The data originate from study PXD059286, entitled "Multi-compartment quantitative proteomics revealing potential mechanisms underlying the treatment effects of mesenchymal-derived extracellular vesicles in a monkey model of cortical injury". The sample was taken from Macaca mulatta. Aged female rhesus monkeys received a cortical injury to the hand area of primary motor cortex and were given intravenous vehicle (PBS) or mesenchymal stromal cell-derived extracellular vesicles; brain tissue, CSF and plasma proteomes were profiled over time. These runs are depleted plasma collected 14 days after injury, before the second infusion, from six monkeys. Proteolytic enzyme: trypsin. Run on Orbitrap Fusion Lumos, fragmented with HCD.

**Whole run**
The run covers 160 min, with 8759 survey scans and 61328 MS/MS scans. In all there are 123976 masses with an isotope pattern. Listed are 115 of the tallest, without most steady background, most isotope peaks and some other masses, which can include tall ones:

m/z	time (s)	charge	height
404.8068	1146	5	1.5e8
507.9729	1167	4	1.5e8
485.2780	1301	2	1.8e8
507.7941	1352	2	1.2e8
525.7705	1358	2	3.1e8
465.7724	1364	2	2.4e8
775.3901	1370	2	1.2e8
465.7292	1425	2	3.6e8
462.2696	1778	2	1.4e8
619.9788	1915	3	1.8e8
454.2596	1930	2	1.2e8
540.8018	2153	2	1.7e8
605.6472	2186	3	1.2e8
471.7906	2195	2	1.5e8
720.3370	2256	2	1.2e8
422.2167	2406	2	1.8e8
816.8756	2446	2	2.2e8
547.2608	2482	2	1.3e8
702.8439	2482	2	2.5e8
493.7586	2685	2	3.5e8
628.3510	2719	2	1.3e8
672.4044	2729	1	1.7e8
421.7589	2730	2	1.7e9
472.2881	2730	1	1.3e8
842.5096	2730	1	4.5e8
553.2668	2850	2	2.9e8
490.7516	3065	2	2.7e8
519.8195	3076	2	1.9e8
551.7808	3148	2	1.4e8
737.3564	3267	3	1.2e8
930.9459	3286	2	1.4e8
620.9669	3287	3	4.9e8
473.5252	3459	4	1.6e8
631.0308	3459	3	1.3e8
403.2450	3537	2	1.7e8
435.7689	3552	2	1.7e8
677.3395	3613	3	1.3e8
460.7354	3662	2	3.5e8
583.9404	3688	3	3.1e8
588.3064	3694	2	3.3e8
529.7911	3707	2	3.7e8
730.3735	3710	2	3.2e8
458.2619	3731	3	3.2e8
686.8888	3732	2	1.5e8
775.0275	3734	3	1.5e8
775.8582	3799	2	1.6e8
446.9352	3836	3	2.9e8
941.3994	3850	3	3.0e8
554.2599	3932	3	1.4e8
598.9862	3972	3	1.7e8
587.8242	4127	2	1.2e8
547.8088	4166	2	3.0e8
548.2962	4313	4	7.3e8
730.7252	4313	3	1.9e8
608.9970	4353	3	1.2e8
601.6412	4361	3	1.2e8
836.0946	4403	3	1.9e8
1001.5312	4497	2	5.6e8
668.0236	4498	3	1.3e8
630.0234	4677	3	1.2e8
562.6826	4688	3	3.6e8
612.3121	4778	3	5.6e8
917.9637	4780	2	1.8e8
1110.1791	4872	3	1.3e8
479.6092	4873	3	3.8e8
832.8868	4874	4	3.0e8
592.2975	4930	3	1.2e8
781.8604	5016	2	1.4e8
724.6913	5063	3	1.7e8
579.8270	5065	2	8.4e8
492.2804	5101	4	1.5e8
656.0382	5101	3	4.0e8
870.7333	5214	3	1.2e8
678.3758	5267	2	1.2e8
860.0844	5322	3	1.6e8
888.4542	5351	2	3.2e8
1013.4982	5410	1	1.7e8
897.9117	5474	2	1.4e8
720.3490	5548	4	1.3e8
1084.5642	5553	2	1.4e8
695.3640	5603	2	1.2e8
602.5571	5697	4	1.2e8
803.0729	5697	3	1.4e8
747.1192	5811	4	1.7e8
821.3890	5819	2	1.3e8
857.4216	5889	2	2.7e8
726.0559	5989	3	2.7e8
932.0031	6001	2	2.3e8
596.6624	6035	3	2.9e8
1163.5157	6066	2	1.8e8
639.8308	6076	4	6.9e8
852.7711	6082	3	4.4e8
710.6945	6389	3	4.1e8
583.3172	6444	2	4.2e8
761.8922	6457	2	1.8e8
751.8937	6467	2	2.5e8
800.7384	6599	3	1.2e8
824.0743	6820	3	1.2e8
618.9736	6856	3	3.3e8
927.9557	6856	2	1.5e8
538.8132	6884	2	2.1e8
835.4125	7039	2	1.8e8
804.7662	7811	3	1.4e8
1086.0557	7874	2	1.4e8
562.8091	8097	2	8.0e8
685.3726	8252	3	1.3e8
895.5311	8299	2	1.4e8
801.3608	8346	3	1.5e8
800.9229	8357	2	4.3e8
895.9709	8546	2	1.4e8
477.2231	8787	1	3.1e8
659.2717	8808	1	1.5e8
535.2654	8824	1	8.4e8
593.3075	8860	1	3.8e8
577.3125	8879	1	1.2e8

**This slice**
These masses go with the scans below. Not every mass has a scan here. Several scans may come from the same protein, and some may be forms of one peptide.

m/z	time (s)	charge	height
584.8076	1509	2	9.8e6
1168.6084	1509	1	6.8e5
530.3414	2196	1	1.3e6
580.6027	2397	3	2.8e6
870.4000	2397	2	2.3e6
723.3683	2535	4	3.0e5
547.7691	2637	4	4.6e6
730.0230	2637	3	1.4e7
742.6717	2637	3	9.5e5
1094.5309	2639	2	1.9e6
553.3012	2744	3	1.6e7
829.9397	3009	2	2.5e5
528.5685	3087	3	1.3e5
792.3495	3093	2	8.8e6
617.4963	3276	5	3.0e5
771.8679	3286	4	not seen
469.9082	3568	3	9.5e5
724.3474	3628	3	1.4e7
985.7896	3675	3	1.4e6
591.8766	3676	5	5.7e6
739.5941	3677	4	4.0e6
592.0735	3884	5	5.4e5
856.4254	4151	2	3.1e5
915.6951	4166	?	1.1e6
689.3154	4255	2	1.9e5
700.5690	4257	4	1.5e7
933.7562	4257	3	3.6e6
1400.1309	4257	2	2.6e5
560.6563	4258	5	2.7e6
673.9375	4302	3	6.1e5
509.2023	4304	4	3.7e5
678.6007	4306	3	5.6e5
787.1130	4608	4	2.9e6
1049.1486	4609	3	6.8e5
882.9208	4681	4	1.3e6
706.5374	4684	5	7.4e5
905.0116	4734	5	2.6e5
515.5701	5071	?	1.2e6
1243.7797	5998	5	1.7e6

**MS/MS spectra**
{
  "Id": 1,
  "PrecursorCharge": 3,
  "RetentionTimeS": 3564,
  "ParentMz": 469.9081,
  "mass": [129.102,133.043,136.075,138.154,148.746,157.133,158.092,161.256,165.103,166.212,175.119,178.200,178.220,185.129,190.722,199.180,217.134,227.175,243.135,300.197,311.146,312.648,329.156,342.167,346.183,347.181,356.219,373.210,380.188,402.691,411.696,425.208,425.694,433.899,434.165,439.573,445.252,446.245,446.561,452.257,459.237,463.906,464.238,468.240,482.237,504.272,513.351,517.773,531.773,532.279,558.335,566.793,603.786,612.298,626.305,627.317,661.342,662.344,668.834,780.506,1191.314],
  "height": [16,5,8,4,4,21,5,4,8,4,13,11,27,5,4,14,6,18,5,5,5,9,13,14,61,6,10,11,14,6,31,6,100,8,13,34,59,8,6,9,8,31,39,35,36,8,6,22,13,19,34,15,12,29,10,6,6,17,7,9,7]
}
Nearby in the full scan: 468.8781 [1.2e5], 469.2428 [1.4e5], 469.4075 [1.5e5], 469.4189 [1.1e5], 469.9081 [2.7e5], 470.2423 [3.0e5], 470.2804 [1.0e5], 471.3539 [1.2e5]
Annotation: y1 +R = 175.119, y3 +NG = 346.183, y4 +V = 445.252, y5 +L = 558.335, y7 2+ +PE[Cation:Ca] = 411.696, y9 2+ +LK = 532.279, y10 2+ +C[Carbamidomethyl] = 612.298, y11 2+ +L = 668.834, b2 +AL = 185.129, b7 2+ = 425.694, b8 2+ +L = 482.237, b9 2+ +V = 531.773, y1-NH3 = 158.092, y3-NH3 = 329.156, y7-H2O 2+ = 402.691, y10-NH3 2+ = 603.786, a2 = 157.133, parent-H2O 3+ = 463.906, parent-NH3 3+ = 464.238, imm. C(cam) = 133.043
Peptide call: ALC[Carbamidomethyl]LKPELVNGR with a calcium ion in place of two protons (+37.947 Da); the site is not settled [45%]; else ALC[Carbamidomethyl]LKPEIVNGR plus a calcium ion in place of two protons (+37.947 Da), site not determined [45%]

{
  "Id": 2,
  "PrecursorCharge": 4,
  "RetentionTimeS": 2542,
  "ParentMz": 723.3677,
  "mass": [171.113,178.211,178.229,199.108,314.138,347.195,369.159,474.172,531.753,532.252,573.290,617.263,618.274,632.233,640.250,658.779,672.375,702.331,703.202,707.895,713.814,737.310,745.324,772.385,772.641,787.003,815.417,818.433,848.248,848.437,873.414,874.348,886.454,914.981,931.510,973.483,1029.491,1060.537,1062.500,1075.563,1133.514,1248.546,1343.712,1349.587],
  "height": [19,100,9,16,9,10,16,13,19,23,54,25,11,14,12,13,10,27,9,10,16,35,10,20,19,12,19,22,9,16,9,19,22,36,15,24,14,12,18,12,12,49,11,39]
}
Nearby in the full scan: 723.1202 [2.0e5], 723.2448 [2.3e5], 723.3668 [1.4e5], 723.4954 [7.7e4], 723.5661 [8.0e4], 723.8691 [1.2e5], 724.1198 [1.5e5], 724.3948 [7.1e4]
Annotation: y6 = 818.433, y7 +I = 931.510, y11 2+ = 672.375, y12 2+ +A = 707.895, y16 2+ = 914.981, b4 = 617.263, b8 = 1062.500, b8 2+ = 531.753, b15 2+ = 873.414, b8 2+ M+1 = 532.252
Peptide call: YRC[Carbamidomethyl]HPGYKPTTDAPTTLIC[Carbamidomethyl]QKNLR [90%]

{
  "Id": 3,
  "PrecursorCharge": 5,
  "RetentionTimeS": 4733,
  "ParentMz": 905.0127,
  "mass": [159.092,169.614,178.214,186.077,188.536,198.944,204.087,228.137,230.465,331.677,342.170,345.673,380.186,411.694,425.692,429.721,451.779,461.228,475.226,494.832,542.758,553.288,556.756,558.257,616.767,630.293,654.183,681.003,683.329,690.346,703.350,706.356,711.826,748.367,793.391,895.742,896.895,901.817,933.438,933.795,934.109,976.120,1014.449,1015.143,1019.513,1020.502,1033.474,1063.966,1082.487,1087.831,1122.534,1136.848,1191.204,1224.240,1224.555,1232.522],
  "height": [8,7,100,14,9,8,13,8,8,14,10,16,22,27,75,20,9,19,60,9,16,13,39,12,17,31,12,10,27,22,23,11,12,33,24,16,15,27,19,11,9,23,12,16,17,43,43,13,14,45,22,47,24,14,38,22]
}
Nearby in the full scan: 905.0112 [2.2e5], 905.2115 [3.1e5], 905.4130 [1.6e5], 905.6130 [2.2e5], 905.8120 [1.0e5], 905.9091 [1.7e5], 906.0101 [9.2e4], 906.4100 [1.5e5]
Annotation: y6 = 703.350, y25 3+ = 976.120, y26 3+ +D = 1014.449, y27 3+ +G = 1033.474, y28 3+ +Y = 1087.831, y29 3+ +F = 1136.848, y30 3+ +Y = 1191.204, y31 3+ +V = 1224.240, b5 = 553.288, b6 +H = 690.346, b6 2+ = 345.673, b7 2+ +C[Carbamidomethyl] = 425.692, b8 2+ +V = 475.226, b9 2+ +Y = 556.756, b10 2+ +F = 630.293, b11 2+ +Y = 711.826, imm. W = 159.092
Peptide call: NRPANHC[Carbamidomethyl]VYFYGDEISFSC[Carbamidomethyl]HGIRRFSATC[Carbamidomethyl]QADGTWSPR picked at isotope +1 [90%]

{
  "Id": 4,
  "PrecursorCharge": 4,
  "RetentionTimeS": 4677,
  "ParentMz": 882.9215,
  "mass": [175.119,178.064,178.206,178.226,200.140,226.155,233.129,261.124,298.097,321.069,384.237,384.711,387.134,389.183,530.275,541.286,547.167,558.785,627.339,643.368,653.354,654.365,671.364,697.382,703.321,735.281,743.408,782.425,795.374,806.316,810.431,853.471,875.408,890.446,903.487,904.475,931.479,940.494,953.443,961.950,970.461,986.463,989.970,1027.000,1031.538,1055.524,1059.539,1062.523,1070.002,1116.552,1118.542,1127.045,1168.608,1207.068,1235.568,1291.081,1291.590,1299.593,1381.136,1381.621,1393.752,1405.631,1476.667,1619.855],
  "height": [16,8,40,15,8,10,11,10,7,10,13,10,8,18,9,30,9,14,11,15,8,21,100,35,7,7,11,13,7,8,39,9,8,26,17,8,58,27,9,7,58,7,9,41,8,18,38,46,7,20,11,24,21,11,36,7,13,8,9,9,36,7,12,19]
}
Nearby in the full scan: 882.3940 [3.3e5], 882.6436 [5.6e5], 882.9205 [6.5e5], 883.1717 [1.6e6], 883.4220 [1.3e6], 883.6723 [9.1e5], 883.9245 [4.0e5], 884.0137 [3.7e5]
Annotation: y1 +R = 175.119, y4 +TQH = 541.286, y5 +I = 654.365, y6 +Q = 782.425, y7 +A = 853.471, y8 +S = 940.494, y9 +D = 1055.524, y10 +L = 1168.608, y12 +PK = 1393.752, y12 2+ = 697.382, y14 +PE = 1619.855, y14 2+ = 810.431, y15 2+ +C[Carbamidomethyl] = 890.446, y16 2+ +C[Carbamidomethyl] = 970.461, y17 2+ +L = 1027.000, y18 2+ +A = 1062.523, y19 2+ +E = 1127.045, y20 2+ +C[Carbamidomethyl] = 1207.068, y21 2+ +G = 1235.568, y22 2+ +Q = 1299.593, y23 2+ +Y = 1381.136, y24 3+ +P = 953.443, b3 +NLR = 384.237, b5 +WT = 671.364, b6 2+ +P = 384.711, b7 +Y = 931.479, b8 +Q = 1059.539, b8 2+ = 530.275, b9 +G = 1116.552, b9 2+ = 558.785, b11 +C[Carbamidomethyl]E = 1405.631, b11 2+ = 703.321, b12 +A = 1476.667, b13 2+ +L = 795.374, b14 2+ +C[Carbamidomethyl] = 875.408, y16-NH3 2+ = 961.950, y19-NH3 2+ = 1118.542, y22-NH3 2+ = 1291.081, b5-H2O = 653.354, a2 = 200.140, a5 = 643.368, a7 = 903.487, a8 = 1031.538, PK internal = 226.155, PY-CO internal = 233.129, PY internal = 261.124, C[Carbamidomethyl]C[Carbamidomethyl] internal = 321.069, C[Carbamidomethyl]PE internal = 387.134, PYQ internal = 389.183, C[Carbamidomethyl]C[Carbamidomethyl]PE internal = 547.167, PYQGC[Carbamidomethyl]E internal = 735.281, y22-NH3 2+ M+1 = 1291.590
Peptide call: NLRWTPYQGC[Carbamidomethyl]EALC[Carbamidomethyl]C[Carbamidomethyl]PEPKLDSAQITQHR [99%]

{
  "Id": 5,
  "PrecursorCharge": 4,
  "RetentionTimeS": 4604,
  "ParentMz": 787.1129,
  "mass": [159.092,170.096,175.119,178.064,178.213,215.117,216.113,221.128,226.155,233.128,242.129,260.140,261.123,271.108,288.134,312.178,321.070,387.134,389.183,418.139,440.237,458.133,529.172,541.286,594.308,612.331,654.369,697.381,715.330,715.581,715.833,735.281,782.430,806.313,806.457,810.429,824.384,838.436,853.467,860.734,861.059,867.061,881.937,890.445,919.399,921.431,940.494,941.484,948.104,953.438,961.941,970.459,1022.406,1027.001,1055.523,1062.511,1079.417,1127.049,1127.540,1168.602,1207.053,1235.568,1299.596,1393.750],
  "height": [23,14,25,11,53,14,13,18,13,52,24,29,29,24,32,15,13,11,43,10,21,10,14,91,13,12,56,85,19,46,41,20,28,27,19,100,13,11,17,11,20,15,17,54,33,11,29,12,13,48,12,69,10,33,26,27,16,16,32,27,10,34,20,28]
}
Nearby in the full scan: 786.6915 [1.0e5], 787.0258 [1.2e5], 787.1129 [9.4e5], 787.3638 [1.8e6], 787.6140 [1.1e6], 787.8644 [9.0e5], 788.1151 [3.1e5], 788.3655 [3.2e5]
Relative to scan 4, the neutral mass is about 383.23 Da lighter. Shared peaks include that scan's y16 2+, y17 2+, y18 2+, y19 2+, y20 2+, y21 2+, y22 2+ and y24 3+. Moved by the same mass: that scan's b5 to 288.134 (b2 here), b11 to 1022.406 (b8 here).
Annotation: y1 +R = 175.119, y2 +H = 312.178, y3 +Q = 440.237, y4 +T = 541.286, y5 +I = 654.369, y6 +Q = 782.430, y7 +A = 853.467, y8 +S = 940.494, y9 +D = 1055.523, y10 +L = 1168.602, y12 +PK = 1393.750, y12 2+ = 697.381, y14 2+ +PE = 810.429, y15 2+ +C[Carbamidomethyl] = 890.445, y16 2+ +C[Carbamidomethyl] = 970.459, y17 2+ +L = 1027.001, y18 2+ +A = 1062.511, y19 2+ +E = 1127.049, y20 2+ +C[Carbamidomethyl] = 1207.053, y21 2+ +G = 1235.568, y22 2+ +Q = 1299.596, y24 3+ +PY = 953.438, y24 4+ = 715.330, b2 +WT = 288.134, b8 = 1022.406, y15-NH3 2+ = 881.937, y16-NH3 2+ = 961.941, a2 = 260.140, PK internal = 226.155, PY-CO internal = 233.128, PY internal = 261.123, C[Carbamidomethyl]C[Carbamidomethyl] internal = 321.070, C[Carbamidomethyl]PE internal = 387.134, PYQ internal = 389.183, GC[Carbamidomethyl]EA internal = 418.139, PKLDSA internal = 612.331, PYQGC[Carbamidomethyl]E internal = 735.281, imm. W = 159.092, y24 4+ M+1 = 715.581, y24 4+ M+2 = 715.833
Peptide call: WTPYQGC[Carbamidomethyl]EALC[Carbamidomethyl]C[Carbamidomethyl]PEPKLDSAQITQHR [99%]

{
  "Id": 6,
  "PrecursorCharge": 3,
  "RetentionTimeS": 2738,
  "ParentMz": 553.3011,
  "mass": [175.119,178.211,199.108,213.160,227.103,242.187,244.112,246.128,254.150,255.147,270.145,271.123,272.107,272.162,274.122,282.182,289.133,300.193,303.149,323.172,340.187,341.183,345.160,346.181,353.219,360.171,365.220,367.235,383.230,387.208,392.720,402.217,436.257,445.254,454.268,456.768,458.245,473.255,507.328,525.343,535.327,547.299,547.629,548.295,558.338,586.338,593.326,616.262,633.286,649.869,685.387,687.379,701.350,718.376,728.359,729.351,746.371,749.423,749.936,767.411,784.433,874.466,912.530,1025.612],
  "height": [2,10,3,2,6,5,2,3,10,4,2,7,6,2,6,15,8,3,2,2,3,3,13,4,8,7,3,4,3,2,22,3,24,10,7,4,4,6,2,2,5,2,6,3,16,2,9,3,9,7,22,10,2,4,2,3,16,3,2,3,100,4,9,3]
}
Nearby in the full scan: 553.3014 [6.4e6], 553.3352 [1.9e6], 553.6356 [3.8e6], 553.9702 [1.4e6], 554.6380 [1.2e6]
Annotation: y1 +R = 175.119, y3 +NG = 346.181, y4 +V = 445.254, y5 +L = 558.338, y6 +E = 687.379, y7 +P = 784.433, y7 2+ = 392.720, y8 +K = 912.530, y8 2+ = 456.768, y9 +L = 1025.612, y10 2+ +C[Carbamidomethyl] = 593.326, y11 2+ +L = 649.869, y12 2+ +A = 685.387, b2 +C[Carbamidomethyl]K = 289.133, b3 +A = 360.171, b4 +L = 473.255, b5 +C[Carbamidomethyl] = 633.286, b6 +L = 746.371, b7 +K = 874.466, y7-NH3 = 767.411, b2-H2O = 271.123, b2-NH3 = 272.107, b5-NH3 = 616.262, b6-H2O = 728.359, b6-NH3 = 729.351, a6 = 718.376, parent-H2O 3+ = 547.299, parent-NH3 3+ = 547.629, PE-CO internal = 199.108, LV internal = 213.160, PE internal = 227.103, LK internal = 242.187, LC[Carbamidomethyl]-CO internal = 246.128, LC[Carbamidomethyl] internal = 274.122, PEL internal = 340.187, ALC[Carbamidomethyl] internal = 345.160, LC[Carbamidomethyl]L internal = 387.208, C[Carbamidomethyl]LK internal = 402.217, ALC[Carbamidomethyl]L internal = 458.245
Peptide call: C[Carbamidomethyl]KALC[Carbamidomethyl]LKPELVNGR [50%]; else C[Carbamidomethyl]KALC[Carbamidomethyl]LKPEIVNGR [50%]

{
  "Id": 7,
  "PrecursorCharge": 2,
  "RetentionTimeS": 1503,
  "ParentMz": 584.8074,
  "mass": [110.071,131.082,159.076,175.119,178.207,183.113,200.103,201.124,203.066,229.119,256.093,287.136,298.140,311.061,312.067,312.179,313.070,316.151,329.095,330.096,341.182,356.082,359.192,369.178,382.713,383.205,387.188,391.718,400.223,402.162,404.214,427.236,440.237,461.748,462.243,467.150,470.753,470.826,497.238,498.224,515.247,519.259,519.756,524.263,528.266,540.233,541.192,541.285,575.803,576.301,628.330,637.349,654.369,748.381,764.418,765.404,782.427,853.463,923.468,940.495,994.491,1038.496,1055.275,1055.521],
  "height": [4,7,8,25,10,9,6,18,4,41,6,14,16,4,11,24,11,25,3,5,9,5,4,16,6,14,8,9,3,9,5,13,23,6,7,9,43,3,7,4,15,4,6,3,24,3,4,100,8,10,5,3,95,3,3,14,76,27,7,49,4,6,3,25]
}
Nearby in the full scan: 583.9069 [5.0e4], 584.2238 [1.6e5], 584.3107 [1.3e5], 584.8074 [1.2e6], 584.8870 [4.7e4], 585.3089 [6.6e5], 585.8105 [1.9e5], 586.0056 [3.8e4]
Against scan 5, this peptide measures about 1976.82 Da lighter. The peaks in common include scan 5's y2, y3, y4, y5, y6, y7, y8 and y9.
Annotation: y1 +R = 175.119, y2 +H = 312.179, y3 +Q = 440.237, y4 +T = 541.285, y5 +I = 654.369, y6 +Q = 782.427, y6 2+ = 391.718, y7 +A = 853.463, y7 2+ = 427.236, y8 +S = 940.495, y8 2+ = 470.753, y9 +D = 1055.521, y9 2+ = 528.266, b2 +LD = 229.119, b3 +S = 316.151, b4 +A = 387.188, b5 +Q = 515.247, b6 +I = 628.330, b9 +TQH = 994.491, y4-NH3 = 524.263, y5-NH3 = 637.349, y6-H2O = 764.418, y6-NH3 = 765.404, y6-H2O 2+ = 382.713, y6-NH3 2+ = 383.205, y8-NH3 = 923.468, y8-H2O 2+ = 461.748, y8-NH3 2+ = 462.243, y9-NH3 = 1038.496, y9-H2O 2+ = 519.259, y9-NH3 2+ = 519.756, b3-H2O = 298.140, b4-H2O = 369.178, b5-H2O = 497.238, b5-NH3 = 498.224, a2 = 201.124, a4 = 359.192, parent-H2O 2+ = 575.803, parent-NH3 2+ = 576.301, SA-CO internal = 131.082, SA internal = 159.076, AQ internal = 200.103, DS internal = 203.066, SAQ internal = 287.136, SAQI internal = 400.223, DSAQ internal = 402.162, imm. H = 110.071
Peptide call: LDSAQITQHR [99%]

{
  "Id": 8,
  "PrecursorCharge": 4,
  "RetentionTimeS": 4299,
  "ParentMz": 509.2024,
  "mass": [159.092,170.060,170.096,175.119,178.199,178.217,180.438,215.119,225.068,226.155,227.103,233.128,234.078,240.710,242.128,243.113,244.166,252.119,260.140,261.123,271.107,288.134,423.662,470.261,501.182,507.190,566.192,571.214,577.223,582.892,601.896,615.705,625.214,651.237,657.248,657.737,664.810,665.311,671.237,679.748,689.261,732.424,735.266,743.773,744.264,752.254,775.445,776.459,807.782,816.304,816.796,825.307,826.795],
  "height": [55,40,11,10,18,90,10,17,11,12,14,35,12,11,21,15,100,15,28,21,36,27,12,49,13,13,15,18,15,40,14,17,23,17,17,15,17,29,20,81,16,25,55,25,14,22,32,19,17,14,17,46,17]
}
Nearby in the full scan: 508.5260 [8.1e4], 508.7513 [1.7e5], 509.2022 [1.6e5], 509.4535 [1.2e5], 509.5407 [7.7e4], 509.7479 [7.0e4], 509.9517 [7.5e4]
Against scan 5, this peptide measures about 1111.64 Da lighter. Recurring here: scan 5's b2. Moved by the same mass, divided by the ion's charge: that scan's y20 2+ to 651.237 (y10 2+ here), y21 2+ to 679.748 (y11 2+ here), y22 2+ to 743.773 (y12 2+ here).
Annotation: y2 +PK = 244.166, y4 +PE = 470.261, y10 2+ = 651.237, y11 2+ +G = 679.748, y12 2+ +Q = 743.773, y13 2+ +Y = 825.307, b2 +WT = 288.134, y2-H2O = 226.155, y11-NH3 2+ = 671.237, y12-NH3 2+ = 735.266, y13-H2O 2+ = 816.304, y13-NH3 2+ = 816.796, a2 = 260.140, PE internal = 227.103, PY-CO internal = 233.128, PY internal = 261.123, imm. W = 159.092
Peptide call: WTPYQGC[Carbamidomethyl]EALC[Carbamidomethyl]C[Carbamidomethyl]PEPK, carrying a calcium ion in place of two protons (+37.947 Da) at an undetermined site [90%]

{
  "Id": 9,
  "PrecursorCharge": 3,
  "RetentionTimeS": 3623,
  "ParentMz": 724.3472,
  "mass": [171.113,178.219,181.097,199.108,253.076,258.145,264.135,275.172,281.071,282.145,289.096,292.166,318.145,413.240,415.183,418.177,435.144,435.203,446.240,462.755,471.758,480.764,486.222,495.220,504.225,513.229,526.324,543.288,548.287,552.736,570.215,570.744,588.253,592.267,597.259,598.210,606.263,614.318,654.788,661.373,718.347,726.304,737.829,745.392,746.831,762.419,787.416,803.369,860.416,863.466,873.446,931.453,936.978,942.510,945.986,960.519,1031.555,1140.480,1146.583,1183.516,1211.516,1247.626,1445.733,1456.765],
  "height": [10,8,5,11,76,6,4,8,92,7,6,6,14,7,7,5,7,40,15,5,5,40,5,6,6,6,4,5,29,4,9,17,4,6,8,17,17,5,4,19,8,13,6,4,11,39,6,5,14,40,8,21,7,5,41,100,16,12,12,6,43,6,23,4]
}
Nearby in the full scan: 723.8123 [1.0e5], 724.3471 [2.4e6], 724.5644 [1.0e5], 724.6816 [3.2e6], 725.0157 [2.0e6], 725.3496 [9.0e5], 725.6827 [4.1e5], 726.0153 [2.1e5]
Annotation: y2 +QK = 275.172, y3 +C[Carbamidomethyl] = 435.203, y4 +I = 548.287, y5 +L = 661.373, y6 +T = 762.419, y7 +T = 863.466, y8 +P = 960.519, y8 2+ = 480.764, y9 +A = 1031.555, y10 +D = 1146.583, y11 +T = 1247.626, y13 +PT = 1445.733, y14 2+ +K = 787.416, y17 2+ +PGY = 945.986, b2 +C[Pyro-carbamidomethyl]H = 281.071, b4 +PG = 435.144, b5 +Y = 598.210, b6 +K = 726.304, b9 2+ +PTT = 513.229, b10 +D = 1140.480, b10 2+ = 570.744, b11 +A = 1211.516, b11 2+ = 606.263, b12 2+ +P = 654.788, y2-NH3 = 258.145, y3-NH3 = 418.177, y6-NH3 = 745.392, y8-H2O = 942.510, y8-H2O 2+ = 471.758, y17-H2O 2+ = 936.978, b9-H2O 2+ = 504.225, b11-H2O 2+ = 597.259, b14-H2O 2+ = 746.831, b15-H2O 2+ = 803.369, a2 = 253.076, a5 = 570.215, a11 = 1183.516, parent-H2O 3+ = 718.347, PT-CO internal = 171.113, PT-H2O internal = 181.097, PT internal = 199.108, C[Carbamidomethyl]Q internal = 289.096, YK internal = 292.166, PGY internal = 318.145, PTTL internal = 413.240, PTTD internal = 415.183, PGYK internal = 446.240, PTTDA internal = 486.222, PTTLI internal = 526.324
Peptide call: C[Pyro-carbamidomethyl]HPGYKPTTDAPTTLIC[Carbamidomethyl]QK [75%]

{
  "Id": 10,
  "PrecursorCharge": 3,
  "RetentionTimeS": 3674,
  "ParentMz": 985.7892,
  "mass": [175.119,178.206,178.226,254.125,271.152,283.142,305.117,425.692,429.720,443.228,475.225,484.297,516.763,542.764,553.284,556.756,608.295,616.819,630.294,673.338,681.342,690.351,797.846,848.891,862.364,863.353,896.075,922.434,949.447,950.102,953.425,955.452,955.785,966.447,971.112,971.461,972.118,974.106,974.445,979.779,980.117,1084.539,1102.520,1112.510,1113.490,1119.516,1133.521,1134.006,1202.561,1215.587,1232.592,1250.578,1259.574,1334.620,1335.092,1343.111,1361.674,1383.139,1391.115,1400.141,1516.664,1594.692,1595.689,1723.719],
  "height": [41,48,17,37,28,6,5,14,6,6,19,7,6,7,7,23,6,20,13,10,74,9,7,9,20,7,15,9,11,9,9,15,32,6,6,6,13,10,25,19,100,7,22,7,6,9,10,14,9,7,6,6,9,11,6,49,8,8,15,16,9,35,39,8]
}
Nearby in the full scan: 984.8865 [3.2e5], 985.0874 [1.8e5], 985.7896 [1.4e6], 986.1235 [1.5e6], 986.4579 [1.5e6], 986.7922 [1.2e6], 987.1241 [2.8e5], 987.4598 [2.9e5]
Annotation: y1 +R = 175.119, y7 2+ = 443.228, y8 2+ +F = 516.763, y10 2+ +IS = 616.819, y11 +E = 1361.674, y11 2+ = 681.342, y14 2+ +YGD = 848.891, y15 2+ +F = 922.434, y18 2+ +C[Carbamidomethyl]VY = 1133.521, y22 2+ = 1343.111, b2 +NR = 271.152, b5 +PAN = 553.284, b6 +H = 690.351, b7 2+ +C[Carbamidomethyl] = 425.692, b8 +V = 949.447, b8 2+ = 475.225, b9 +Y = 1112.510, b9 2+ = 556.756, b10 +F = 1259.574, b10 2+ = 630.294, b13 +YGD = 1594.692, b13 2+ = 797.846, b14 +E = 1723.719, b14 2+ = 862.364, b23 2+ = 1391.115, y4-NH3 = 484.297, y9-NH3 = 1102.520, b2-NH3 = 254.125, b16-H2O 2+ = 953.425, parent-H2O 3+ = 979.779, parent-NH3 3+ = 980.117, PAN internal = 283.142, b13 M+1 = 1595.689
Peptide call: NRPANHC[Carbamidomethyl]VYFYGDEISFSC[Carbamidomethyl]HGIRR [99%]

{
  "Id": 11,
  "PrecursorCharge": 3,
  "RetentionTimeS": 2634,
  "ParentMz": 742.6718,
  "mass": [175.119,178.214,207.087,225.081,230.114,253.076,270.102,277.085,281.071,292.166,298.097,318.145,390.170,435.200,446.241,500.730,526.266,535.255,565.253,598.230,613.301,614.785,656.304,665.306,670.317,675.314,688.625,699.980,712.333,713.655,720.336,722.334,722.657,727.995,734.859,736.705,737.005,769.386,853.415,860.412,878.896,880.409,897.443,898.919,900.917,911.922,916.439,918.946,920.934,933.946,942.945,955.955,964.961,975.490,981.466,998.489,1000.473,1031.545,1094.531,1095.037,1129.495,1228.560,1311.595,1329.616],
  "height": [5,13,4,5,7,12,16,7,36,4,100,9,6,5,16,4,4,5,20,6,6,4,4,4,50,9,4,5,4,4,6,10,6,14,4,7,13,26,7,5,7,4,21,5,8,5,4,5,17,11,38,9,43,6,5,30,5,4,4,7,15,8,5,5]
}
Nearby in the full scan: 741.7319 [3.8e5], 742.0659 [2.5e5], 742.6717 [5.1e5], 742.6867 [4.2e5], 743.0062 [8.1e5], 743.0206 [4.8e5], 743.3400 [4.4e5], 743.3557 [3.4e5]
Annotation: none made
Peptide call: no peptide assigned

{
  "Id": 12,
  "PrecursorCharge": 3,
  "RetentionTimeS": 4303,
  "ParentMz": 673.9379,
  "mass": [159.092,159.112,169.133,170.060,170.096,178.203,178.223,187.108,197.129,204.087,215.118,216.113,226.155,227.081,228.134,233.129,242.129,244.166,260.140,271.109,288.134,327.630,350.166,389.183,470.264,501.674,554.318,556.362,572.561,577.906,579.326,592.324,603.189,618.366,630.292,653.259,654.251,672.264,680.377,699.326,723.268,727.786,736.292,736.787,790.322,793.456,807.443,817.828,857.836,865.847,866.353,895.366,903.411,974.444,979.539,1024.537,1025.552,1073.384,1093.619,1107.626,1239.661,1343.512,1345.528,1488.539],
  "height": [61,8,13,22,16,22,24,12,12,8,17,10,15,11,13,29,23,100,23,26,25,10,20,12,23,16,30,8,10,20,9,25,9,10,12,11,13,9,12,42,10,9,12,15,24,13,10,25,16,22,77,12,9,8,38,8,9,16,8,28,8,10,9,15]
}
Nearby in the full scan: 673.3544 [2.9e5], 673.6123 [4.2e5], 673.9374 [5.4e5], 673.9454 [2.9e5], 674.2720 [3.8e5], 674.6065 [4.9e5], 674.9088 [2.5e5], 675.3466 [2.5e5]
Annotation: none made
Peptide call: no confident match

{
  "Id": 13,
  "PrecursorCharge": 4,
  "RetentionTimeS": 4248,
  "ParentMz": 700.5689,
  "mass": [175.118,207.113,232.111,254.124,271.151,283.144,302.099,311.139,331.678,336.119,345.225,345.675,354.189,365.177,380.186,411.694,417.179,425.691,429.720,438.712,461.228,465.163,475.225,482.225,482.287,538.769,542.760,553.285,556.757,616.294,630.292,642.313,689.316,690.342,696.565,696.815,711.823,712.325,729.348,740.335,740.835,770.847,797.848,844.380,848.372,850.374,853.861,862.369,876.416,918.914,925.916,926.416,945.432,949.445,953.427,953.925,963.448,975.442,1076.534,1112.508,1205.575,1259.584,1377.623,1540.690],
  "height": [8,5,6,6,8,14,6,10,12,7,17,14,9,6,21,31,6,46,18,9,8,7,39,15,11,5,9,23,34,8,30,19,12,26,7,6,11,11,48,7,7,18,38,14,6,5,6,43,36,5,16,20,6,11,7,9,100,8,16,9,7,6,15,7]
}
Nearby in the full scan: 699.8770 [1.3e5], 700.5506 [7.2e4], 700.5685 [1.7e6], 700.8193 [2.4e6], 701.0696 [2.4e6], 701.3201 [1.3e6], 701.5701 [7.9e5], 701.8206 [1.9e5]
Relative to scan 10, the neutral mass is about 156.10 Da lighter. Shared peaks include scan 10's b8 2+, b9, b9 2+, b10, b10 2+, b13 2+, b14 2+ and y1. Shifted by that mass, divided by the ion's charge: scan 10's y7 2+ to 365.177 (y6 2+ here), y8 2+ to 438.712 (y7 2+ here), y10 2+ to 538.769 (y9 2+ here), y11 to 1205.575 (y10 here), y14 2+ to 770.847 (y13 2+ here).
Annotation: y1 +R = 175.118, y3 +GI = 345.225, y4 +H = 482.287, y5 +C[Carbamidomethyl] = 642.313, y6 +S = 729.348, y6 2+ = 365.177, y7 +F = 876.416, y7 2+ = 438.712, y8 +S = 963.448, y8 2+ = 482.225, y9 +I = 1076.534, y9 2+ = 538.769, y10 +E = 1205.575, y12 +GD = 1377.623, y12 2+ = 689.316, y13 +Y = 1540.690, y13 2+ = 770.847, y14 2+ +F = 844.380, y15 2+ +Y = 925.916, y16 2+ +V = 975.442, b2 +NR = 271.151, b5 +PAN = 553.285, b6 +H = 690.342, b6 2+ = 345.675, b7 +C[Carbamidomethyl] = 850.374, b7 2+ = 425.691, b8 +V = 949.445, b8 2+ = 475.225, b9 +Y = 1112.508, b9 2+ = 556.757, b10 +F = 1259.584, b10 2+ = 630.292, b11 2+ +Y = 711.823, b12 2+ +G = 740.335, b13 2+ +D = 797.848, b14 2+ +E = 862.369, b15 2+ +I = 918.914, y6-NH3 = 712.325, y8-H2O = 945.432, b2-NH3 = 254.124, b7-NH3 2+ = 417.179, b14-NH3 2+ = 853.861, b16-H2O 2+ = 953.427, YF-CO internal = 283.144, GDE internal = 302.099, YF internal = 311.139, YGD internal = 336.119, YGDE internal = 465.163, b12 2+ M+1 = 740.835, y15 2+ M+1 = 926.416, b16-H2O 2+ M+1 = 953.925
Peptide call: NRPANHC[Carbamidomethyl]VYFYGDEISFSC[Carbamidomethyl]HGIR [99%]

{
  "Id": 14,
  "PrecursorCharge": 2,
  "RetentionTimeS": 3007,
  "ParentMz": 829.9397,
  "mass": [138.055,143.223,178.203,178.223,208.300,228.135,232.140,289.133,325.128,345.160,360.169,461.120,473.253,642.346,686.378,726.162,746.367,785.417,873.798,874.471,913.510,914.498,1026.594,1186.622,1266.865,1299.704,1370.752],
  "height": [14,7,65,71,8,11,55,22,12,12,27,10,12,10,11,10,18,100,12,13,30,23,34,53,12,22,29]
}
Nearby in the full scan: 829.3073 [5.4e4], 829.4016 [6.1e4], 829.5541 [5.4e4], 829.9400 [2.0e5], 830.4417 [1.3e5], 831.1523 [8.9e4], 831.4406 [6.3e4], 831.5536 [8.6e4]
Annotation: y2 +GR = 232.140, y7 = 785.417, y8 +K = 913.510, y9 +L = 1026.594, y10 +C[Carbamidomethyl] = 1186.622, y11 +L = 1299.704, y12 +A = 1370.752, b2 +C[Carbamidomethyl]K = 289.133, b3 +A = 360.169, b4 +L = 473.253, b6 +C[Carbamidomethyl]L = 746.367, b7 +K = 874.471, ALC[Carbamidomethyl] internal = 345.160
Peptide call: C[Carbamidomethyl]KALC[Carbamidomethyl]LKPELVN[Deamidated]GR [50%]; else C[Carbamidomethyl]KALC[Carbamidomethyl]LKPEIVN[Deamidated]GR [50%]

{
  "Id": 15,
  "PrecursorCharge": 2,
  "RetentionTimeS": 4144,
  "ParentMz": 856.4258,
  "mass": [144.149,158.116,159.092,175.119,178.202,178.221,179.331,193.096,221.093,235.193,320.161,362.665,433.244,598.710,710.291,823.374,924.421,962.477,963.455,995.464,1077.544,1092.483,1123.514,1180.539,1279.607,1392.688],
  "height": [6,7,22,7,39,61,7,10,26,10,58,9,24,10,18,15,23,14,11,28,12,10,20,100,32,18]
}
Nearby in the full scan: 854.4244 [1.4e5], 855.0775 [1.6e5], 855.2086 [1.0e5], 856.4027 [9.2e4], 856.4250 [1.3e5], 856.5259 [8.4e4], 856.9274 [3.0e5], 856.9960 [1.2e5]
Annotation: y1 +R = 175.119, y6 = 710.291, y7 +L = 823.374, y8 +T = 924.421, y9 +A = 995.464, y10 +Q = 1123.514, y11 +G = 1180.539, y12 +V = 1279.607, y13 +L = 1392.688, b2 +GY = 221.093, b3 +V = 320.161, b4 +L = 433.244, a2 = 193.096
Peptide call: GYVLVGQATLSC[Carbamidomethyl]SNSR [99%]

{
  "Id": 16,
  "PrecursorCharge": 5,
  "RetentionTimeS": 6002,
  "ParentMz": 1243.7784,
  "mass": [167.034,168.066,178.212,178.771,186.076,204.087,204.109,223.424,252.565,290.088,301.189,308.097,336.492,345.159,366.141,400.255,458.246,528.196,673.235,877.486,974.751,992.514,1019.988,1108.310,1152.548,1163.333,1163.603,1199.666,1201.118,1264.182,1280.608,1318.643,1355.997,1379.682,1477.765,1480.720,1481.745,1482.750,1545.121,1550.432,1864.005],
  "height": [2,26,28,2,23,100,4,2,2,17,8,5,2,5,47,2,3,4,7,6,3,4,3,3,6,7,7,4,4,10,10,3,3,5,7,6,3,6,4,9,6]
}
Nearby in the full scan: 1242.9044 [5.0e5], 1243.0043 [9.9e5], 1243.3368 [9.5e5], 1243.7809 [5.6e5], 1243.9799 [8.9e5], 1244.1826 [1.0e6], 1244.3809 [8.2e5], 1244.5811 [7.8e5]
Annotation: none made
Peptide call: no reliable match

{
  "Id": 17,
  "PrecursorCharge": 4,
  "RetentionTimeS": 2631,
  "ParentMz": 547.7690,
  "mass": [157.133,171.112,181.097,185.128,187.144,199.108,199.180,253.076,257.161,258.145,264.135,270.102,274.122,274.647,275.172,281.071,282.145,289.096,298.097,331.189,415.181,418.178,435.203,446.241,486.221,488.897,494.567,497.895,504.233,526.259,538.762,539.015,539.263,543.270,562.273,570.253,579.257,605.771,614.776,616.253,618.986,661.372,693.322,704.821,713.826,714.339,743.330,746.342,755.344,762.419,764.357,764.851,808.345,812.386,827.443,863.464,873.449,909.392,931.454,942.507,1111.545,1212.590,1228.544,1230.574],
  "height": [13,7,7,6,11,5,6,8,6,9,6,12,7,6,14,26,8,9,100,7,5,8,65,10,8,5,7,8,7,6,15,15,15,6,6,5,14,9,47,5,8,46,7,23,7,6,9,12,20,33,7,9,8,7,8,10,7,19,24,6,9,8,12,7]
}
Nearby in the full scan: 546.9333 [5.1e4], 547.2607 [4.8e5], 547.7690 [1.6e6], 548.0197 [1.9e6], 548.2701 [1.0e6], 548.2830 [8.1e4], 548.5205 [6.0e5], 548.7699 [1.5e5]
Annotation: y2 +QK = 275.172, y3 +C[Carbamidomethyl] = 435.203, y4 2+ +I = 274.647, y5 +L = 661.372, y5 2+ = 331.189, y6 +T = 762.419, y7 +T = 863.464, b2 +C[Carbamidomethyl]H = 298.097, b6 = 743.330, b10 2+ = 579.257, b11 +A = 1228.544, b11 2+ = 614.776, b13 2+ +PT = 713.826, b14 2+ +T = 764.357, y2-H2O = 257.161, y2-NH3 = 258.145, y3-NH3 = 418.178, y8-H2O = 942.507, b10-H2O 2+ = 570.253, b11-H2O 2+ = 605.771, b13-H2O 2+ = 704.821, b14-H2O 2+ = 755.344, b15-NH3 2+ = 812.386, a2 = 270.102, parent-H2O 4+ = 543.270, PT-CO internal = 171.112, PT-H2O internal = 181.097, PT internal = 199.108, IC[Carbamidomethyl] internal = 274.122, C[Carbamidomethyl]Q internal = 289.096, PTTD internal = 415.181, PGYK internal = 446.241, PTTDA internal = 486.221
Peptide call: C[Carbamidomethyl]HPGYKPTTDAPTTLIC[Carbamidomethyl]QK [99%]
Probable second peptide in the scan: ALTDMQQMR, 2+, precursor 547.26. Ions: b2 = 185.128, y4 = 562.273, y5 = 693.322, y6 = 808.345, y7 = 909.392

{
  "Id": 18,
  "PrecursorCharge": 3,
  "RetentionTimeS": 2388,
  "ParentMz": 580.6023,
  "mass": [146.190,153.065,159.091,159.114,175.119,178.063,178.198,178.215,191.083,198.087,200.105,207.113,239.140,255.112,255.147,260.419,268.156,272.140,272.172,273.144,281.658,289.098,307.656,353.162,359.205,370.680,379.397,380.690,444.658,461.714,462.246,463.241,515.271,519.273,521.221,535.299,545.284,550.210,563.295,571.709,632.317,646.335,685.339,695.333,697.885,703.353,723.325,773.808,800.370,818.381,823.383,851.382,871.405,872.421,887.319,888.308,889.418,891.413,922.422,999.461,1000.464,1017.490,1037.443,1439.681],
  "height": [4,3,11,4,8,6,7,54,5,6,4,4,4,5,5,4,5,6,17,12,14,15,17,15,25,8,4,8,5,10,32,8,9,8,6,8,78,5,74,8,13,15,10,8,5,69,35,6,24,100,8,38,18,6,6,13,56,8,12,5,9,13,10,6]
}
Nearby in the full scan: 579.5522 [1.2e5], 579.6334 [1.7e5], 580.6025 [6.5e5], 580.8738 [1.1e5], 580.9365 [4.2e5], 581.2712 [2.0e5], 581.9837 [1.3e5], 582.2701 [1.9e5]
Annotation: y1 +R = 175.119, y2 +P = 272.172, y3 +S = 359.205, y4 +W = 545.284, y4 2+ = 273.144, y5 +T = 646.335, y6 +G = 703.353, y7 +D = 818.381, y8 +A = 889.418, b4 = 462.246, b5 +T = 563.295, b6 +C[Carbamidomethyl] = 723.325, b7 +Q = 851.382, b8 +A = 922.422, b8 2+ = 461.714, b9 +D = 1037.443, y2-NH3 = 255.147, y6-H2O = 685.339, y7-H2O = 800.370, y8-H2O = 871.405, y9-H2O = 999.461, b6-H2O 2+ = 353.162, a5 = 535.299, a6 = 695.333, QA internal = 200.105, C[Carbamidomethyl]Q internal = 289.098, imm. W = 159.091
Peptide call: RFSATC[Carbamidomethyl]QADGTWSPR [99%]

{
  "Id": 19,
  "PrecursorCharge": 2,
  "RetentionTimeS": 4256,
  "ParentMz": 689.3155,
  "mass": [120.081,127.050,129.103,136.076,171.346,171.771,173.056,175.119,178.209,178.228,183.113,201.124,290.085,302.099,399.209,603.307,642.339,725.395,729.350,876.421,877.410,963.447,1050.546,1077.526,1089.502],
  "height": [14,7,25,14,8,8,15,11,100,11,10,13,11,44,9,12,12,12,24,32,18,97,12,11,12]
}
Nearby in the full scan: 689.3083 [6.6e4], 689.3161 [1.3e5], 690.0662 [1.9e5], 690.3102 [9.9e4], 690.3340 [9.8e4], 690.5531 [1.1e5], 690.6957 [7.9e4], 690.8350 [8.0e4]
Relative to scan 13, the neutral mass is about 1421.63 Da lighter. The two peak together, so the shorter may have broken off the longer in the ion source. Recurring here: scan 13's y1, y6, y7 and y8.
Annotation: y1 +R = 175.119, y6 = 729.350, y7 +F = 876.421, y8 +S = 963.447, b2 +GD = 173.056, b3 +E = 302.099, IS-H2O internal = 183.113, IS internal = 201.124, imm. F = 120.081
Peptide call: GDEISFSC[Carbamidomethyl]HGIR [99%]

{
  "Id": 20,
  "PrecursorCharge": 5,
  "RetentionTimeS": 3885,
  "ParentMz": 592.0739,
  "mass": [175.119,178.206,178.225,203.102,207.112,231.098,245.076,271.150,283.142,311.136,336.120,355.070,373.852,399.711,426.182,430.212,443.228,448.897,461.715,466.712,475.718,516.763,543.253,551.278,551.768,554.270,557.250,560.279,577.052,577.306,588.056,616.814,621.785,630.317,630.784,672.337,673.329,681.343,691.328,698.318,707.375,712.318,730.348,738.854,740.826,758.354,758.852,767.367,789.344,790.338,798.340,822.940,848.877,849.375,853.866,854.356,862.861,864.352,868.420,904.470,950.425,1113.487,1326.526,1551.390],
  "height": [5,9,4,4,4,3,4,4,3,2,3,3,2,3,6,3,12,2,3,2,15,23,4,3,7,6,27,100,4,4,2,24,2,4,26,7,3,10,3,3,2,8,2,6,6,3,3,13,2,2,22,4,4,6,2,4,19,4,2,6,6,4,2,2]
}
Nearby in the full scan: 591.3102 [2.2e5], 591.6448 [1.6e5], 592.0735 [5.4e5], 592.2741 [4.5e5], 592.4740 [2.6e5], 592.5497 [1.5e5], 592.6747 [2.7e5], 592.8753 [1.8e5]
Relative to scan 10, this peptide measures about 0.99 Da heavier. Shared peaks include that scan's b2, y1, y7 2+, y8 2+, y10 2+ and y11 2+. Shifted by that mass, divided by the ion's charge: that scan's b5 to 554.270, b6 to 691.328, b7 2+ to 426.182, b8 to 950.425, b8 2+ to 475.718.
Annotation: y1 +R = 175.119, y6 2+ = 399.711, y7 2+ +S = 443.228, y8 2+ +F = 516.763, y9 2+ +S = 560.279, y9 3+ = 373.852, y10 2+ +I = 616.814, y11 2+ +E = 681.343, y12 2+ +D = 738.854, y13 2+ +G = 767.367, b2 +NR = 271.150, b5 +PAN[Deamidated] = 554.270, b6 +H = 691.328, b7 2+ +C[Carbamidomethyl] = 426.182, b8 +V = 950.425, b8 2+ = 475.718, b9 +Y = 1113.487, b9 2+ = 557.250, b10 2+ +F = 630.784, b11 2+ +Y = 712.318, b12 2+ +G = 740.826, b13 2+ +D = 798.340, b14 2+ +E = 862.861, y7-NH3 = 868.420, y9-H2O 2+ = 551.278, y9-NH3 2+ = 551.768, y11-H2O 2+ = 672.337, y12-NH3 2+ = 730.348, y13-H2O 2+ = 758.354, y13-NH3 2+ = 758.852, b8-H2O 2+ = 466.712, b10-H2O 2+ = 621.785, b14-NH3 2+ = 854.356, DE internal = 245.076, YGD internal = 336.120
Peptide call: NRPAN[Deamidated]HC[Carbamidomethyl]VYFYGDEISFSC[Carbamidomethyl]HGIRR [55%]; else N[Deamidated]RPANHC[Carbamidomethyl]VYFYGDEISFSC[Carbamidomethyl]HGIRR [40%]

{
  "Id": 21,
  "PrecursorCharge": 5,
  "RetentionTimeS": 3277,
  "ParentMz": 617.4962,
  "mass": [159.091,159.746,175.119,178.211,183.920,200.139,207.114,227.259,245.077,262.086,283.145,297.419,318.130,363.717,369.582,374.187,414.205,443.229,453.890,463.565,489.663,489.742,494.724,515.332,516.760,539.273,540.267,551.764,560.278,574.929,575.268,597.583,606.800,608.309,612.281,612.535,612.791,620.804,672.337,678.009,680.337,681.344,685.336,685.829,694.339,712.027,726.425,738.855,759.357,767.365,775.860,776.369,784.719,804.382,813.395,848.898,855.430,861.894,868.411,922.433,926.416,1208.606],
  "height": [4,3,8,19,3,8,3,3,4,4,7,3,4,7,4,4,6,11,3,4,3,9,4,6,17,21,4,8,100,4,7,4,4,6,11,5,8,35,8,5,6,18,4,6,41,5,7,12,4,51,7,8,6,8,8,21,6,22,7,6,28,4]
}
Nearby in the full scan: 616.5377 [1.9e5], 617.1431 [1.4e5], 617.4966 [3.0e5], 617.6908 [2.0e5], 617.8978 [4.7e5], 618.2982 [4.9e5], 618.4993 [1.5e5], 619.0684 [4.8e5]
Compared with scan 10, the neutral mass is about 128.10 Da heavier. Recurring here: that scan's y1, y7 2+, y8 2+, y11 2+, y14 2+ and y15 2+. Moved by the same mass, divided by the ion's charge: that scan's b7 2+ to 489.742 (b8 2+ here), b8 2+ to 539.273 (b9 2+ here), b9 2+ to 620.804 (b10 2+ here), b10 2+ to 694.339 (b11 2+ here), b13 2+ to 861.894 (b14 2+ here).
Annotation: y1 +R = 175.119, y7 2+ = 443.229, y8 2+ +F = 516.760, y9 2+ +S = 560.278, y11 2+ +EI = 681.344, y12 2+ +D = 738.855, y13 2+ +G = 767.365, y14 2+ +Y = 848.898, y15 2+ +F = 922.433, b8 2+ = 489.742, b9 2+ +V = 539.273, b10 2+ +Y = 620.804, b10 3+ = 414.205, b11 2+ +F = 694.339, b13 2+ +YG = 804.382, b14 2+ +D = 861.894, b14 3+ = 574.929, b15 2+ +E = 926.416, y9-NH3 2+ = 551.764, y10-NH3 2+ = 608.309, y11-H2O 2+ = 672.337, b11-H2O 2+ = 685.336, b11-NH3 2+ = 685.829, DE internal = 245.077, b14 3+ M+1 = 575.268
Peptide call: KNRPANHC[Carbamidomethyl]VYFYGDEISFSC[Carbamidomethyl]HGIRR [99%]

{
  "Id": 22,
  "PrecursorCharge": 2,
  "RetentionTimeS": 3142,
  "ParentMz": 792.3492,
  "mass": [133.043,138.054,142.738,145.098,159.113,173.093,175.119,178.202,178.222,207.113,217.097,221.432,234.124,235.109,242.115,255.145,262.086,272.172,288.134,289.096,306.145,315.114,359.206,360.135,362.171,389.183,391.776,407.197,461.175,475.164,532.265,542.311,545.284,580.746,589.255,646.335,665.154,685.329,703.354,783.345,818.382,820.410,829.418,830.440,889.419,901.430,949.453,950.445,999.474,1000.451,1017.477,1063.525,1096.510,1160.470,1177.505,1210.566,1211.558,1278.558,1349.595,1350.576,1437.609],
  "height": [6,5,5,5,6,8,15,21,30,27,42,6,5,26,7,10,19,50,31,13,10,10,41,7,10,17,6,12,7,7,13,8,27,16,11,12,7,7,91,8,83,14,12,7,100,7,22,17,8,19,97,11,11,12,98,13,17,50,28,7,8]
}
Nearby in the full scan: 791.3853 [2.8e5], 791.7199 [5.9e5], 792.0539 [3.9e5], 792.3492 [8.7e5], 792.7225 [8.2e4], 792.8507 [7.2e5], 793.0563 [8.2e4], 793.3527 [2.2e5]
Compared with scan 18, this peptide measures about 156.10 Da lighter. Shared peaks include that scan's y1, y2, y3, y4, y5, y6, y7 and y8. Moved by the same mass: that scan's b4 to 306.145 (b3 here), b5 to 407.197 (b4 here).
Annotation: y1 +R = 175.119, y2 +P = 272.172, y3 +S = 359.206, y4 +W = 545.284, y5 +T = 646.335, y6 +G = 703.354, y7 +D = 818.382, y8 +A = 889.419, y9 +Q = 1017.477, y10 +C[Carbamidomethyl] = 1177.505, y10 2+ = 589.255, y11 +T = 1278.558, y12 +A = 1349.595, b2 +FS = 235.109, b3 +A = 306.145, b4 +T = 407.197, y2-NH3 = 255.145, y9-H2O = 999.474, y9-NH3 = 1000.451, y10-NH3 2+ = 580.746, b2-H2O = 217.097, b3-H2O = 288.134, b4-H2O = 389.183, a2 = 207.113, parent-H2O 2+ = 783.345, AT-CO internal = 145.098, AT internal = 173.093, TC[Carbamidomethyl] internal = 262.086, C[Carbamidomethyl]Q internal = 289.096, C[Carbamidomethyl]QA internal = 360.135, C[Carbamidomethyl]QAD internal = 475.164, imm. C(cam) = 133.043
Peptide call: FSATC[Carbamidomethyl]QADGTWSPR [99%]
Probable second peptide in the scan: KLYHSEAFSVNFEDTEEAKK, 3+, precursor 791.38. Ions: b4 = 542.311, y7 = 820.410, b7 = 829.418, y8 = 949.453, b9 = 1063.525, y10 = 1210.566

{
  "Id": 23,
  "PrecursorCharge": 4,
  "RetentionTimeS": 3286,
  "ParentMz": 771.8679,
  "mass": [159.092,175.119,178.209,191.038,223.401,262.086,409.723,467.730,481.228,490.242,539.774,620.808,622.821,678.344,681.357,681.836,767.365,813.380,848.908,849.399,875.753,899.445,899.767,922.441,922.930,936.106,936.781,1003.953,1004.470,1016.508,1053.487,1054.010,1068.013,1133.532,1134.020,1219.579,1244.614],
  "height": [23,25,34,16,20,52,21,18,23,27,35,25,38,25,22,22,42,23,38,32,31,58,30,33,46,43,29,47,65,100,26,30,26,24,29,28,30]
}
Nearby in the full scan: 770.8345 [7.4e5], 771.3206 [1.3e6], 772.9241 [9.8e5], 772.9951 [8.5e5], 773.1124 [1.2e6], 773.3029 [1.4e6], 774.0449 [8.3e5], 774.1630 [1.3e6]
Annotation: y1 +R = 175.119, y13 2+ = 767.365, y14 2+ +Y = 848.908, y15 2+ +F = 922.441, y16 2+ +Y = 1003.953, y17 2+ +V = 1053.487, y18 2+ +C[Carbamidomethyl] = 1133.532, b7 2+ = 409.723, b10 2+ +C[Carbamidomethyl]VY = 620.808, b8-NH3 2+ = 481.228
Peptide call: KNRPANHC[Carbamidomethyl]VYFYGDEISFSC[Carbamidomethyl]HGIRR picked at isotope +1 [90%]

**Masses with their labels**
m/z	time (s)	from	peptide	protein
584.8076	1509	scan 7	LDSAQITQHR	C4b-binding protein alpha chain (G7MEQ0)
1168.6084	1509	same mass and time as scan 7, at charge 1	LDSAQITQHR	C4b-binding protein alpha chain (G7MEQ0)
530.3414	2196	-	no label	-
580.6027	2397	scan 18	RFSATC[Carbamidomethyl]QADGTWSPR	C4b-binding protein alpha chain (G7MEQ0)
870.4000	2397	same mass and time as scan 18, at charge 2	RFSATC[Carbamidomethyl]QADGTWSPR	C4b-binding protein alpha chain (G7MEQ0)
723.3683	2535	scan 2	YRC[Carbamidomethyl]HPGYKPTTDAPTTLIC[Carbamidomethyl]QKNLR	C4b-binding protein alpha chain (G7MEQ0)
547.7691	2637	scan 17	C[Carbamidomethyl]HPGYKPTTDAPTTLIC[Carbamidomethyl]QK	C4b-binding protein alpha chain (G7MEQ0)
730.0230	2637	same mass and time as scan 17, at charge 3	C[Carbamidomethyl]HPGYKPTTDAPTTLIC[Carbamidomethyl]QK	C4b-binding protein alpha chain (G7MEQ0)
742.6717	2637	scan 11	no label	-
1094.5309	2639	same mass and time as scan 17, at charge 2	C[Carbamidomethyl]HPGYKPTTDAPTTLIC[Carbamidomethyl]QK	C4b-binding protein alpha chain (G7MEQ0)
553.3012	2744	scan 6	C[Carbamidomethyl]KALC[Carbamidomethyl]LKPELVNGR (I or L uncertain)	C4b-binding protein alpha chain (G7MEQ0)
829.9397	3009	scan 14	C[Carbamidomethyl]KALC[Carbamidomethyl]LKPELVN[Deamidated]GR (I or L uncertain)	C4b-binding protein alpha chain (G7MEQ0)
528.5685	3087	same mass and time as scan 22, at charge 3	FSATC[Carbamidomethyl]QADGTWSPR	C4b-binding protein alpha chain (G7MEQ0)
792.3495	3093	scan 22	FSATC[Carbamidomethyl]QADGTWSPR	C4b-binding protein alpha chain (G7MEQ0)
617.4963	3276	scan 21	KNRPANHC[Carbamidomethyl]VYFYGDEISFSC[Carbamidomethyl]HGIRR	C4b-binding protein alpha chain (G7MEQ0)
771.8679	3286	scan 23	KNRPANHC[Carbamidomethyl]VYFYGDEISFSC[Carbamidomethyl]HGIRR picked at isotope +1	C4b-binding protein alpha chain (G7MEQ0)
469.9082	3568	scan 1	ALC[Carbamidomethyl]LKPELVNGR plus a calcium ion in place of two protons (+37.947 Da), site not determined (I or L uncertain)	C4b-binding protein alpha chain (G7MEQ0)
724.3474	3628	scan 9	C[Pyro-carbamidomethyl]HPGYKPTTDAPTTLIC[Carbamidomethyl]QK (uncertain)	C4b-binding protein alpha chain (G7MEQ0), if the peptide is right
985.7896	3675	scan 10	NRPANHC[Carbamidomethyl]VYFYGDEISFSC[Carbamidomethyl]HGIRR	C4b-binding protein alpha chain (G7MEQ0)
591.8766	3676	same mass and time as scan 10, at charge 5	NRPANHC[Carbamidomethyl]VYFYGDEISFSC[Carbamidomethyl]HGIRR	C4b-binding protein alpha chain (G7MEQ0)
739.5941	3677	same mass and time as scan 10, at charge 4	NRPANHC[Carbamidomethyl]VYFYGDEISFSC[Carbamidomethyl]HGIRR	C4b-binding protein alpha chain (G7MEQ0)
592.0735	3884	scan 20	NRPAN[Deamidated]HC[Carbamidomethyl]VYFYGDEISFSC[Carbamidomethyl]HGIRR (site uncertain)	C4b-binding protein alpha chain (G7MEQ0)
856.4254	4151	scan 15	GYVLVGQATLSC[Carbamidomethyl]SNSR	C4b-binding protein alpha chain (G7MEQ0)
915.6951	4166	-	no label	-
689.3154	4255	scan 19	GDEISFSC[Carbamidomethyl]HGIR	C4b-binding protein alpha chain (G7MEQ0)
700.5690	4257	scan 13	NRPANHC[Carbamidomethyl]VYFYGDEISFSC[Carbamidomethyl]HGIR	C4b-binding protein alpha chain (G7MEQ0)
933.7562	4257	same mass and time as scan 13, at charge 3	NRPANHC[Carbamidomethyl]VYFYGDEISFSC[Carbamidomethyl]HGIR	C4b-binding protein alpha chain (G7MEQ0)
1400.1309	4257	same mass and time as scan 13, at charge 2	NRPANHC[Carbamidomethyl]VYFYGDEISFSC[Carbamidomethyl]HGIR	C4b-binding protein alpha chain (G7MEQ0)
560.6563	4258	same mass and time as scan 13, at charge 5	NRPANHC[Carbamidomethyl]VYFYGDEISFSC[Carbamidomethyl]HGIR	C4b-binding protein alpha chain (G7MEQ0)
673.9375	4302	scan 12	no label	-
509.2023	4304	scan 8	WTPYQGC[Carbamidomethyl]EALC[Carbamidomethyl]C[Carbamidomethyl]PEPK plus a calcium ion in place of two protons (+37.947 Da), site not determined	C4b-binding protein alpha chain (G7MEQ0)
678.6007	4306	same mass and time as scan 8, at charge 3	WTPYQGC[Carbamidomethyl]EALC[Carbamidomethyl]C[Carbamidomethyl]PEPK plus a calcium ion in place of two protons (+37.947 Da), site not determined	C4b-binding protein alpha chain (G7MEQ0)
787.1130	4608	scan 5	WTPYQGC[Carbamidomethyl]EALC[Carbamidomethyl]C[Carbamidomethyl]PEPKLDSAQITQHR	C4b-binding protein alpha chain (G7MEQ0)
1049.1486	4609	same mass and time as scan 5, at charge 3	WTPYQGC[Carbamidomethyl]EALC[Carbamidomethyl]C[Carbamidomethyl]PEPKLDSAQITQHR	C4b-binding protein alpha chain (G7MEQ0)
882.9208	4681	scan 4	NLRWTPYQGC[Carbamidomethyl]EALC[Carbamidomethyl]C[Carbamidomethyl]PEPKLDSAQITQHR	C4b-binding protein alpha chain (G7MEQ0)
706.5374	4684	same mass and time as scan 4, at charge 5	NLRWTPYQGC[Carbamidomethyl]EALC[Carbamidomethyl]C[Carbamidomethyl]PEPKLDSAQITQHR	C4b-binding protein alpha chain (G7MEQ0)
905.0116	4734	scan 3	NRPANHC[Carbamidomethyl]VYFYGDEISFSC[Carbamidomethyl]HGIRRFSATC[Carbamidomethyl]QADGTWSPR picked at isotope +1	C4b-binding protein alpha chain (G7MEQ0)
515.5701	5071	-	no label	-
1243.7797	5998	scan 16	no label	-

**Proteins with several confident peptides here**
- Scans 1, 2, 3, 4, 5, 6, 7, 8, 10, 13, 14, 15, 17, 18, 19, 20, 21, 22 and 23: 16 peptides of C4b-binding protein alpha chain (EGK_01711, G7MEQ0). These scans cover residues 403-491, 530-545 and 553-566 of its 670 residues. Scan 9 may belong here too.